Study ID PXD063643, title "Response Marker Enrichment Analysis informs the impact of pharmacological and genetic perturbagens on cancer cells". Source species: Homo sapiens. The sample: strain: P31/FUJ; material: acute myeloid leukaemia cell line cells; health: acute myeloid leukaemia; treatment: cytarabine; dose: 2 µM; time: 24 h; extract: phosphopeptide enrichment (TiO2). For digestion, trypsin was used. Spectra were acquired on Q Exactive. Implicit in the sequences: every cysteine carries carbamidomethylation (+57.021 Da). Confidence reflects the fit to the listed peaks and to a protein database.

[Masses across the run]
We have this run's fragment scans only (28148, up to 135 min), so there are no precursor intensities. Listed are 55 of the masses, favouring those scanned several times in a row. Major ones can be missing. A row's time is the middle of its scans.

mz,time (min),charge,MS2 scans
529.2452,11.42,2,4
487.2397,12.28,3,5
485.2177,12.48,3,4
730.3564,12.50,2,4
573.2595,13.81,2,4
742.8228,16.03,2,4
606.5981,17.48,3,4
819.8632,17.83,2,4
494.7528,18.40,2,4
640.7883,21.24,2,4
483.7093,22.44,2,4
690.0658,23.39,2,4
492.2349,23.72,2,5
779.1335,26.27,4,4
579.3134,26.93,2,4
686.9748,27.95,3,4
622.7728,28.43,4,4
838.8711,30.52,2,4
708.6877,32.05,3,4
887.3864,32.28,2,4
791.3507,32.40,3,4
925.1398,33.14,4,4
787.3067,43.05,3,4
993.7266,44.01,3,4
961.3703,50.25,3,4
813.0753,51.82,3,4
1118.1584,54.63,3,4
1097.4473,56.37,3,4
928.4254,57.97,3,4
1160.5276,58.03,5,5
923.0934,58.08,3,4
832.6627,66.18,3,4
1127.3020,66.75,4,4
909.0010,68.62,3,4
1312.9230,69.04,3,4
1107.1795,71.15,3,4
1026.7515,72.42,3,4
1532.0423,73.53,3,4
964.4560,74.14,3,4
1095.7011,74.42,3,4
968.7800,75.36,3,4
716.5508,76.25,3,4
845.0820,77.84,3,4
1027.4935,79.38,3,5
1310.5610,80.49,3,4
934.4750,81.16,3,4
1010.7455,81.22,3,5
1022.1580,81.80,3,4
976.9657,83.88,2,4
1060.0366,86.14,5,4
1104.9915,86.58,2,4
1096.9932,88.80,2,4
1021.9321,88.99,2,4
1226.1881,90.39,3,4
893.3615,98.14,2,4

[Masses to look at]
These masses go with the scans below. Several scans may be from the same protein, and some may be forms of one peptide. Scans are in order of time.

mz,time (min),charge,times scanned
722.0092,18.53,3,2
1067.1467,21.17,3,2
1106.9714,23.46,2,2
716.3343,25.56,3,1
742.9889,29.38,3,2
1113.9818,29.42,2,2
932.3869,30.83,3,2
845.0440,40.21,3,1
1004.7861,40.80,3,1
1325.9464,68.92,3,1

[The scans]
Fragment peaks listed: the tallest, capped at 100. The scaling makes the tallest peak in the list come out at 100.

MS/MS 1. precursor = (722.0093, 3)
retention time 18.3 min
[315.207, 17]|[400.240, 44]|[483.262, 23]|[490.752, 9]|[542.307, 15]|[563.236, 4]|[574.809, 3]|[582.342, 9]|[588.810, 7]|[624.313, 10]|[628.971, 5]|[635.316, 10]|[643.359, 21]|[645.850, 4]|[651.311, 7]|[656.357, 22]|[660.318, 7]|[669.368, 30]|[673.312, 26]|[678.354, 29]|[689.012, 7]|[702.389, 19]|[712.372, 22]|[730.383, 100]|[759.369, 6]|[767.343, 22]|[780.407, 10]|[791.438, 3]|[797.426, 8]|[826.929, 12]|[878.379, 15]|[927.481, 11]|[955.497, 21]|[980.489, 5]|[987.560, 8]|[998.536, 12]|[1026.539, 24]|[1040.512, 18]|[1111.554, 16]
Fragment ions:
| m/z | ion |
|---|---|
| 767.343 | y6 |
| 542.307 | b5 |
| 643.359 | b6 +T |
| 730.383 | b7 +S |
| 955.497 | b9 +PQ |
| 1026.539 | b10 +A |
| 635.316 | b12++ +NE |
| 483.262 | y4-H3PO4 |
| 563.236 | y4-H2O |
| 582.342 | y5-H3PO4 |
| 669.368 | y6-H3PO4 |
| 797.426 | y7-H3PO4 |
| 878.379 | y7-NH3 |
| 1040.512 | y9-H3PO4 |
| 1111.554 | y10-H3PO4 |
| 712.372 | b7-H2O |
| 702.389 | a7 |
| 998.536 | a10 |
Likeliest peptide: RQGSITSPQANEQSVT[Phospho]PQR
Match confidence: very high, 98%
Could also be: n/a
Source protein: Serine/arginine repetitive matrix protein 2 (SRRM2, Q9UQ35)

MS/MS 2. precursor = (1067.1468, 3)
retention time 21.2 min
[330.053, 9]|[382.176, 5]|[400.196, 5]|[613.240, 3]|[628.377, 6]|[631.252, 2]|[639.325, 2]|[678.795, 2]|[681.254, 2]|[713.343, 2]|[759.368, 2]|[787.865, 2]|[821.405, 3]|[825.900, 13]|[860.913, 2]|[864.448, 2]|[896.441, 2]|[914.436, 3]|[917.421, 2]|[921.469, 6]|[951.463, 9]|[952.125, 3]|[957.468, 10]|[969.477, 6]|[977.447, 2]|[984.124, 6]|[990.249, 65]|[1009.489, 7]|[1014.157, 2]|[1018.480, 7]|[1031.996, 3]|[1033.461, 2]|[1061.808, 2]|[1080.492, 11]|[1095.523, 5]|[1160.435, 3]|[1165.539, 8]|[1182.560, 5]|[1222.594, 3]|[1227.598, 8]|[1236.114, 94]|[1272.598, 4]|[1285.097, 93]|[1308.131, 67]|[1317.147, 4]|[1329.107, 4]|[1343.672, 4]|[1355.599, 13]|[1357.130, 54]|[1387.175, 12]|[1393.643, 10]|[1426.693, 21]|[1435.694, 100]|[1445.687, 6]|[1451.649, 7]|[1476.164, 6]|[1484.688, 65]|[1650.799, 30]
Fragment ions:
| m/z | ion |
|---|---|
| 639.325 | y5 |
| 864.448 | y7 +PQ |
| 921.469 | y8 +G |
| 1095.523 | y10 +SS |
| 1182.560 | y11 +S |
| 713.343 | y14++ +AAT |
| 1650.799 | y17 +PGA |
| 825.900 | y17++ |
| 1080.492 | y21++ |
| 1165.539 | y23++ +AV |
| 1285.097 | y26++ +PAA |
| 1357.130 | y28++ +GS |
| 1484.688 | y31++ +PSA |
| 631.252 | b7 |
| 1236.114 | y26-H3PO4++ |
| 1308.131 | y28-H3PO4++ |
| 1343.672 | y29-H3PO4++ |
| 1387.175 | y30-H3PO4++ |
| 1435.694 | y31-H3PO4++ |
| 1476.164 | y31-NH3++ |
| 613.240 | b7-H2O |
| 1451.649 | b16-H3PO4 |
Likeliest peptide: CAPSAGSPAAAVGRES[Phospho]PGAAATSSSGPQAQQHR
Match confidence: high, 90%
Could also be: n/a
Source protein: 7SK snRNA methylphosphate capping enzyme (MEPCE, Q7L2J0)

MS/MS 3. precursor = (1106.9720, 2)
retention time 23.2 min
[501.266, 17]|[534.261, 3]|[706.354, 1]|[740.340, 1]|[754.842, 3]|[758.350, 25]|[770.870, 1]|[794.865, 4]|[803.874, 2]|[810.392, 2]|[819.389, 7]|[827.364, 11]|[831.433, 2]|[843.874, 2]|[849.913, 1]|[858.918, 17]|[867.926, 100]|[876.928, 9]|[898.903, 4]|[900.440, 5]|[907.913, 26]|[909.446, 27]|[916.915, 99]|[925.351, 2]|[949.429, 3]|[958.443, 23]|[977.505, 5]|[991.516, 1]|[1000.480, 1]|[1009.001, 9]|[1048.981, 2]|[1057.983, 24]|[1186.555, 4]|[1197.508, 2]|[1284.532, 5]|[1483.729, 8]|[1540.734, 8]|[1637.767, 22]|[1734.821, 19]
Fragment ions:
| m/z | ion |
|---|---|
| 501.266 | y4 |
| 758.350 | y6 +PC |
| 925.351 | y7 +S[Phospho] |
| 1197.508 | y10 +GSK |
| 1284.532 | y11 +S |
| 916.915 | y17++ |
| 740.340 | y6-H2O |
| 827.364 | y7-H3PO4 |
| 1186.555 | y11-H3PO4 |
| 1483.729 | y14-H3PO4 |
| 1540.734 | y15-H3PO4 |
| 770.870 | y15-H3PO4++ |
| 867.926 | y17-H3PO4++ |
| 907.913 | y17-H2O++ |
| 958.443 | y18-H3PO4++ |
| 534.261 | b6-H3PO4 |
| 831.433 | b9-H3PO4 |
| 1057.983 | parent-H3PO4++ |
Likeliest peptide: AQT[Phospho]PPGPSLSGSKS[Phospho]PCPQEK
Match confidence: very high, 98%
Could also be: n/a
Source protein: Serine/arginine repetitive matrix protein 2 (SRRM2, Q9UQ35)

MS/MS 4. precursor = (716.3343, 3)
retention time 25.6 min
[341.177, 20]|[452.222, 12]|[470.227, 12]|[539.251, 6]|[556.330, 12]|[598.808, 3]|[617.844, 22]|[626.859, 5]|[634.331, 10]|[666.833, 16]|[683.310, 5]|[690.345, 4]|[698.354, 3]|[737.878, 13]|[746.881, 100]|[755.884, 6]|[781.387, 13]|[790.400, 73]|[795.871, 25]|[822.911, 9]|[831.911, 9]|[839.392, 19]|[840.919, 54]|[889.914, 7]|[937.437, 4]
Fragment ions:
| m/z | ion |
|---|---|
| 556.330 | y4 |
| 683.310 | y11++ |
| 795.871 | y13++ +PQ |
| 839.392 | y14++ +S |
| 889.914 | y15++ +T |
| 470.227 | b5 |
| 598.808 | y10-H3PO4++ |
| 634.331 | y11-H3PO4++ |
| 698.354 | y12-H3PO4++ |
| 746.881 | y13-H3PO4++ |
| 790.400 | y14-H3PO4++ |
| 840.919 | y15-H3PO4++ |
| 937.437 | y16-H2O++ |
| 452.222 | b5-H2O |
| 539.251 | b6-H2O |
Likeliest peptide: [Gln->pyro-Glu]-QGSITSPQANEQSVT[Phospho]PQRR
Match confidence: moderate, 70%
Could also be: [Gln->pyro-Glu]-QGSITSPQANEQS[Phospho]VTPQRR [very low, 20%]
The doubt is over which residue is modified.
Source protein: Serine/arginine repetitive matrix protein 2 (SRRM2, Q9UQ35)

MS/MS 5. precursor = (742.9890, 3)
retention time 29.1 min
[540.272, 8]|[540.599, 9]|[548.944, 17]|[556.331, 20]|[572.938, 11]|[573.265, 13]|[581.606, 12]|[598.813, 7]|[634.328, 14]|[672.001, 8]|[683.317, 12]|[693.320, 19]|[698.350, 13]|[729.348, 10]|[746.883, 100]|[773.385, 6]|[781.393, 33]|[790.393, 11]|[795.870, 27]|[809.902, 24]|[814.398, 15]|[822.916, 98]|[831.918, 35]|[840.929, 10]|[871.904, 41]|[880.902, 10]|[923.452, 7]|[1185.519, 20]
Fragment ions:
| m/z | ion |
|---|---|
| 556.331 | y4 |
| 923.452 | y7 +SVT[Phospho] |
| 683.317 | y11++ |
| 795.870 | y13++ +PQ |
| 598.813 | y10-H3PO4++ |
| 634.328 | y11-H3PO4++ |
| 698.350 | y12-H3PO4++ |
| 746.883 | y13-H3PO4++ |
| 790.393 | y14-H3PO4++ |
| 840.929 | y15-H3PO4++ |
| 880.902 | y15-H2O++ |
Likeliest peptide: [Gln->pyro-Glu]-QGS[Phospho]ITSPQANEQSVT[Phospho]PQRR
Match confidence: very low, 30%
Could also be: [Gln->pyro-Glu]-QGSITS[Phospho]PQANEQSVT[Phospho]PQRR [very low, 20%]; [Gln->pyro-Glu]-QGSIT[Phospho]SPQANEQSVT[Phospho]PQRR [very low, 15%]; [Gln->pyro-Glu]-QGS[Phospho]ITSPQANEQS[Phospho]VTPQRR [very low, 10%]
The doubt is over which residue is modified.
Source protein: Serine/arginine repetitive matrix protein 2 (SRRM2, Q9UQ35), if the peptide is right

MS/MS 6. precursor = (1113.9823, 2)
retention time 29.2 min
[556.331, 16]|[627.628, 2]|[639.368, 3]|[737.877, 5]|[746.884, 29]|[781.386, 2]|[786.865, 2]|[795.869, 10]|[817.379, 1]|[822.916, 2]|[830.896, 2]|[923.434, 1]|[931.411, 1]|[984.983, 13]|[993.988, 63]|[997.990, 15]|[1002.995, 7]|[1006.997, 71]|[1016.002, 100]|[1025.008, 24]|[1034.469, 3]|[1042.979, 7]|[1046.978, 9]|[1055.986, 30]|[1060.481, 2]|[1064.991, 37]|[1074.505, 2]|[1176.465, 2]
Fragment ions:
| m/z | ion |
|---|---|
| 556.331 | y4 |
| 923.434 | y7 +SVT[Phospho] |
| 795.869 | y13++ |
| 1176.465 | b11 |
| 639.368 | y5-H3PO4 |
| 1034.469 | y8-NH3 |
| 746.884 | y13-H3PO4++ |
| 786.865 | y13-H2O++ |
| 1064.991 | parent-H3PO4++ |
Likeliest peptide: [Gln->pyro-Glu]-QGSITS[Phospho]PQANEQSVT[Phospho]PQRR
Match confidence: moderate, 70%
Could also be: [Gln->pyro-Glu]-QGS[Phospho]ITSPQANEQSVT[Phospho]PQRR [very low, 10%]
The doubt is over which residue is modified.
Source protein: Serine/arginine repetitive matrix protein 2 (SRRM2, Q9UQ35), if the peptide is right

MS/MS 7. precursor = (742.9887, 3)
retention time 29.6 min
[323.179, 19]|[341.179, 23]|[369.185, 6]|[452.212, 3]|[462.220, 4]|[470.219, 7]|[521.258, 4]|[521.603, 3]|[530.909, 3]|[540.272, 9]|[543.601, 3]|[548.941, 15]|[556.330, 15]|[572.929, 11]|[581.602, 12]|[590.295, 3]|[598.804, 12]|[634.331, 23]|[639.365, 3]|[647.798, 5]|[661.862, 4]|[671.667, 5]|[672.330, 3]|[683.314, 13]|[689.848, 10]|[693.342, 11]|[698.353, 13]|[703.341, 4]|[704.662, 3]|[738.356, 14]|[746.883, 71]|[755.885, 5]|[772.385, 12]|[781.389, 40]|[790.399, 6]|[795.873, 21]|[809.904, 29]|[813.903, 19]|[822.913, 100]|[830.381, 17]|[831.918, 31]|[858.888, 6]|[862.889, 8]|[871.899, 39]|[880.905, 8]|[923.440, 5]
Fragment ions:
| m/z | ion |
|---|---|
| 556.330 | y4 |
| 923.440 | y7 +SVT[Phospho] |
| 462.220 | y7++ |
| 647.798 | y10++ +NEQ |
| 683.314 | y11++ +A |
| 795.873 | y13++ +PQ |
| 470.219 | b5 |
| 639.365 | y5-H3PO4 |
| 598.804 | y10-H3PO4++ |
| 634.331 | y11-H3PO4++ |
| 698.353 | y12-H3PO4++ |
| 746.883 | y13-H3PO4++ |
| 830.381 | y14-H3PO4++ |
| 880.905 | y15-H3PO4++ |
| 452.212 | b5-H2O |
Likeliest peptide: [Gln->pyro-Glu]-QGSITS[Phospho]PQANEQSVT[Phospho]PQRR
Match confidence: high, 85%
Could also be: [Gln->pyro-Glu]-QGSITS[Phospho]PQANEQS[Phospho]VTPQRR [very low, 10%]
The doubt is over which residue is modified.
Source protein: Serine/arginine repetitive matrix protein 2 (SRRM2, Q9UQ35)

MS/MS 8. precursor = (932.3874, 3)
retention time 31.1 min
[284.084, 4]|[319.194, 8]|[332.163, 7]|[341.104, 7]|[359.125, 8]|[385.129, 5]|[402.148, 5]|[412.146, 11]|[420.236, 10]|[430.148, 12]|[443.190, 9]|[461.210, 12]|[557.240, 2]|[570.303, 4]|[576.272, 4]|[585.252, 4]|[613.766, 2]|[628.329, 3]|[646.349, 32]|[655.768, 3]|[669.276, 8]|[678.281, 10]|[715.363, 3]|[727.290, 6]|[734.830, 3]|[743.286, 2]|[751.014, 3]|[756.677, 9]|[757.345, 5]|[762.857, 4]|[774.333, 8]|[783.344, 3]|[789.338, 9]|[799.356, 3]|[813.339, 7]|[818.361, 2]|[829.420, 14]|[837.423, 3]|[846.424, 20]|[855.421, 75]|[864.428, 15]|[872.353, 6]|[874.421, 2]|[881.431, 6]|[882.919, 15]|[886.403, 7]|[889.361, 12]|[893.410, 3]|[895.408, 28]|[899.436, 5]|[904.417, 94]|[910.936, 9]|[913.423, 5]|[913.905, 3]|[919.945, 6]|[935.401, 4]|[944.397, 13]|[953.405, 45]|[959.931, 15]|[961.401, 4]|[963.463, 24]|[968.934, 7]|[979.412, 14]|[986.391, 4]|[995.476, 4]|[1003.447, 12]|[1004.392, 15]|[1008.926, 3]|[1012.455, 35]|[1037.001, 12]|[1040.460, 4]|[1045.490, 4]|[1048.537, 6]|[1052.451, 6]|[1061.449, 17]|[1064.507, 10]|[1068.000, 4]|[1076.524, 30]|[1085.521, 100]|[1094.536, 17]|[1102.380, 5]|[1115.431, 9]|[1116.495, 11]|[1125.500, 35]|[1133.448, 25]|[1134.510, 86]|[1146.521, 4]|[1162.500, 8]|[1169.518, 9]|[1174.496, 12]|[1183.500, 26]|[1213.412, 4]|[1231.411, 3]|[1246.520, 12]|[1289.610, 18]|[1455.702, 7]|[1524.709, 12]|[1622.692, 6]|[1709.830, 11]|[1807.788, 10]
Fragment ions:
| m/z | ion |
|---|---|
| 319.194 | y3 +ATK |
| 646.349 | y6 +PET |
| 813.339 | y7 +S[Phospho] |
| 953.405 | y17++ |
| 1061.449 | y19++ +SE |
| 1183.500 | y21++ +PF |
| 359.125 | b4 |
| 430.148 | b5 +A |
| 1246.520 | b13 |
| 628.329 | y6-H2O |
| 715.363 | y7-H3PO4 |
| 899.436 | y9-H3PO4 |
| 979.412 | y9-H2O |
| 1807.788 | y17-H3PO4 |
| 904.417 | y17-H3PO4++ |
| 944.397 | y17-H2O++ |
| 968.934 | y18-H3PO4++ |
| 1008.926 | y18-H2O++ |
| 1012.455 | y19-H3PO4++ |
| 1052.451 | y19-H2O++ |
| 1134.510 | y21-H3PO4++ |
| 1174.496 | y21-H2O++ |
| 341.104 | b4-H2O |
| 412.146 | b5-H2O |
| 743.286 | b8-H2O |
| 872.353 | b9-H2O |
| 1115.431 | b21-NH3++ |
| 332.163 | internal PFS |
Likeliest peptide: GEGDAPFSEPGTTS[Phospho]TQRPSS[Phospho]PETATK
Match confidence: very low, 25%
Could also be: GEGDAPFSEPGTTSTQRPS[Phospho]S[Phospho]PETATK [very low, 20%]; GEGDAPFSEPGTTST[Phospho]QRPSS[Phospho]PETATK [very low, 15%]; GEGDAPFSEPGTT[Phospho]STQRPSS[Phospho]PETATK [very low, 15%]
The doubt is over which residue is modified.
Source protein: Serine/arginine repetitive matrix protein 2 (SRRM2, Q9UQ35), if the peptide is right

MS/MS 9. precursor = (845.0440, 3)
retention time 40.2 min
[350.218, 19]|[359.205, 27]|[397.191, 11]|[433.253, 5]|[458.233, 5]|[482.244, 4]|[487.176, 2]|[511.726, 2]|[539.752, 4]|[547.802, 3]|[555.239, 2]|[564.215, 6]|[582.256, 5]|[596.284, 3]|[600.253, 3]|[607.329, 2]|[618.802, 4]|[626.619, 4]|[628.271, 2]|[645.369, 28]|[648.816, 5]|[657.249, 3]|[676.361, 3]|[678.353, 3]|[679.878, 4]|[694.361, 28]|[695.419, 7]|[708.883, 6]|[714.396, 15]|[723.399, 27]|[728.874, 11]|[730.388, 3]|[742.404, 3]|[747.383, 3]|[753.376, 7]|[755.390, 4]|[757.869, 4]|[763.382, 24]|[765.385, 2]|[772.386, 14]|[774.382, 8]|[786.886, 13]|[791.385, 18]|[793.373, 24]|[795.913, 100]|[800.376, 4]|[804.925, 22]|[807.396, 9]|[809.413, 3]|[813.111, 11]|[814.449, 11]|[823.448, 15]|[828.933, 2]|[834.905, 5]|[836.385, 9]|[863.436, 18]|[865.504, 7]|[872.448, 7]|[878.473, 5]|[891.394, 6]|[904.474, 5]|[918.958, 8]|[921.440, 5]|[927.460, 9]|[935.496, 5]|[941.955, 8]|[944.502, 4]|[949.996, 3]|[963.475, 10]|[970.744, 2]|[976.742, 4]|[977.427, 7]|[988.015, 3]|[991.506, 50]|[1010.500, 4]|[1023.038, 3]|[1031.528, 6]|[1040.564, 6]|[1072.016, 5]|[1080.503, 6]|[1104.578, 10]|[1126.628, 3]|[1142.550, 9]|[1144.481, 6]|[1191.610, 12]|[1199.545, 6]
Fragment ions:
| m/z | ion |
|---|---|
| 359.205 | y3 +PSR |
| 793.373 | y6 +PRT[Phospho] |
| 397.191 | y6++ |
| 963.475 | y8 +AV |
| 482.244 | y8++ |
| 539.752 | y9++ +D |
| 1191.610 | y10 +L |
| 694.361 | y12++ +PV |
| 921.440 | y16++ |
| 564.215 | b6 |
| 865.504 | y8-H3PO4 |
| 433.253 | y8-H3PO4++ |
| 645.369 | y12-H3PO4++ |
| 728.874 | y13-H3PO4++ |
| 772.386 | y14-H3PO4++ |
| 828.933 | y15-H3PO4++ |
| 872.448 | y16-H3PO4++ |
| 628.271 | b7-CH4SO |
Likeliest peptide: AGM[Oxidation]SSNQSISS[Phospho]PVLDAVPRT[Phospho]PSR
Match confidence: high, 95%
Could also be: n/a
Source protein: Serine/arginine repetitive matrix protein 2 (SRRM2, Q9UQ35)

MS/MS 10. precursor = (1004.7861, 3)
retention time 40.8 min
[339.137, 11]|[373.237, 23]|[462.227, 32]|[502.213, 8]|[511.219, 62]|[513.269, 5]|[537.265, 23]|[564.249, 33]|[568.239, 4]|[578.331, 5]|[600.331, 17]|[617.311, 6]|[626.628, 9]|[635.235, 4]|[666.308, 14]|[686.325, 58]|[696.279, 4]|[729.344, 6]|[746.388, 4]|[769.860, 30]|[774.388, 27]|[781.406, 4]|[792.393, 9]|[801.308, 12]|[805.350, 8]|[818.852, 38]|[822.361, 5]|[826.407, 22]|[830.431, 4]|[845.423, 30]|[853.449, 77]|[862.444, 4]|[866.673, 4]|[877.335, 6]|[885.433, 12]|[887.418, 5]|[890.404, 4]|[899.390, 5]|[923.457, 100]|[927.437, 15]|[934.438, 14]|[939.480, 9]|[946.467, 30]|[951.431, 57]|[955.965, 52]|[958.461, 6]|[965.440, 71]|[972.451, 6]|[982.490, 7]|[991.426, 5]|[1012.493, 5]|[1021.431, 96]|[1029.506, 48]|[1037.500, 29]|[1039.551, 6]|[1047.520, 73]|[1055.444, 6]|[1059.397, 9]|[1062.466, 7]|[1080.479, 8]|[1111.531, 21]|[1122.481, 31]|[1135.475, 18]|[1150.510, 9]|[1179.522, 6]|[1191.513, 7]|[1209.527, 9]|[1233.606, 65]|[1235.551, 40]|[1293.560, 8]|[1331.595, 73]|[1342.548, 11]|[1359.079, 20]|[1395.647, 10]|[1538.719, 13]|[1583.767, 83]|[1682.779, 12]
Fragment ions:
| m/z | ion |
|---|---|
| 1021.431 | y9 |
| 511.219 | y9++ |
| 1135.475 | y10 +N |
| 568.239 | y10++ |
| 1331.595 | y12 +PV |
| 666.308 | y12++ |
| 339.137 | b4 |
| 564.249 | b6 +PQ |
| 774.388 | b8 +PL |
| 845.423 | b9 +A |
| 946.467 | b10 +T |
| 1047.520 | b11 +T |
| 729.344 | y7-H3PO4 |
| 826.407 | y8-H3PO4 |
| 923.457 | y9-H3PO4 |
| 462.227 | y9-H3PO4++ |
| 502.213 | y9-H2O++ |
| 1037.500 | y10-H3PO4 |
| 1233.606 | y12-H3PO4 |
| 617.311 | y12-H3PO4++ |
| 934.438 | y17-H3PO4++ |
| 1029.506 | b11-H2O |
| 1583.767 | b16-H3PO4 |
| 792.393 | b16-H3PO4++ |
| 746.388 | a8 |
Likeliest peptide: HGGSPQPLATTPLS[Phospho]QEPVNPPSEAS[Phospho]PTR
Match confidence: moderate, 75%
Could also be: HGGSPQPLATTPLS[Phospho]QEPVNPPS[Phospho]EASPTR [very low, 5%]; HGGSPQPLATTPLS[Phospho]QEPVNPPSEASPT[Phospho]R [very low, 5%]
The doubt is over which residue is modified.
Source protein: Serine/arginine repetitive matrix protein 2 (SRRM2, Q9UQ35)

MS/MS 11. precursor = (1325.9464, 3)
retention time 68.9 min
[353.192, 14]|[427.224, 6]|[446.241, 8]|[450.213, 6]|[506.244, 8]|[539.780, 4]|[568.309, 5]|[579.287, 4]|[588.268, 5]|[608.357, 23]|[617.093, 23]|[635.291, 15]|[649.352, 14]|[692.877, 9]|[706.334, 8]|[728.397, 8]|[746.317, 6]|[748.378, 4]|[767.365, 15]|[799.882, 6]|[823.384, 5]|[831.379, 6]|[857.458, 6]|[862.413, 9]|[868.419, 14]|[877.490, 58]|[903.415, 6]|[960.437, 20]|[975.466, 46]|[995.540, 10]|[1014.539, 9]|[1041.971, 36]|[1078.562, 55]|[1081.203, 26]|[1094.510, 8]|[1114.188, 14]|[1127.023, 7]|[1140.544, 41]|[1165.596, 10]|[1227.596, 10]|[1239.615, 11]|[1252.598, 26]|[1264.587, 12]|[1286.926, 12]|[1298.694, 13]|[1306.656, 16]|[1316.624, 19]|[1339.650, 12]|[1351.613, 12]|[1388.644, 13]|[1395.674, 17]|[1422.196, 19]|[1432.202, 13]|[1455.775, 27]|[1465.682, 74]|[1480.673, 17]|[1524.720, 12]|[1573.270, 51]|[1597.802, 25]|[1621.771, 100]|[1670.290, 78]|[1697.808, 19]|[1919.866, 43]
Fragment ions:
| m/z | ion |
|---|---|
| 506.244 | y4 |
| 635.291 | y5 +E |
| 748.378 | y6 +I |
| 862.413 | y7 +N |
| 1264.587 | y11 |
| 1351.613 | y12 +S |
| 1919.866 | y17 |
| 960.437 | y17++ |
| 1041.971 | y18++ +Y |
Likeliest peptide: LNLS[Phospho]PSQYINEENLPVYPDEINSSDSINIETEEK via the M+2 peak
Match confidence: low, 50%
Could also be: LNLSPSQY[Phospho]INEENLPVYPDEINSSDSINIETEEK via the M+2 peak [very low, 15%]; LNLSPS[Phospho]QYINEENLPVYPDEINSSDSINIETEEK via the M+2 peak [very low, 10%]
The doubt is over which residue is modified.
Source protein: Outer kinetochore KNL1 complex subunit KNL1 (KNL1, Q8NG31), if the peptide is right

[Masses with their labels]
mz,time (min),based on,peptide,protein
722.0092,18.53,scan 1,RQGSITSPQANEQSVT[Phospho]PQR,SRRM2
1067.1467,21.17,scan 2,CAPSAGSPAAAVGRES[Phospho]PGAAATSSSGPQAQQHR,MEPCE
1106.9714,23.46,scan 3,AQT[Phospho]PPGPSLSGSKS[Phospho]PCPQEK,SRRM2
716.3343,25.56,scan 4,[Gln->pyro-Glu]-QGSITSPQANEQSVT[Phospho]PQRR (site uncertain),SRRM2
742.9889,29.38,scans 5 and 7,[Gln->pyro-Glu]-QGSITS[Phospho]PQANEQSVT[Phospho]PQRR (site uncertain),SRRM2
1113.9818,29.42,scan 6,[Gln->pyro-Glu]-QGSITS[Phospho]PQANEQSVT[Phospho]PQRR (uncertain),"SRRM2, if the peptide is right"
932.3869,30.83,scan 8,GEGDAPFSEPGTTS[Phospho]TQRPSS[Phospho]PETATK (only a guess),"SRRM2, if the peptide is right"
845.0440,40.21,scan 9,AGM[Oxidation]SSNQSISS[Phospho]PVLDAVPRT[Phospho]PSR,SRRM2
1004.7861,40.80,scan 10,HGGSPQPLATTPLS[Phospho]QEPVNPPSEAS[Phospho]PTR (site uncertain),SRRM2
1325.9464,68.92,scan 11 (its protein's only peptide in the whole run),LNLS[Phospho]PSQYINEENLPVYPDEINSSDSINIETEEK via the M+2 peak (only a guess),"KNL1, if the peptide is right (rests on one peptide)"

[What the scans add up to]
- Scans 1, 3, 4, 7, 9 and 10: 5 peptides of Serine/arginine repetitive matrix protein 2 (SRRM2, Q9UQ35). These scans cover residues 374-401, 851-870, 1001-1020 and 1394-1416 of its 2752 residues. Scans 5, 6 and 8 may belong here too.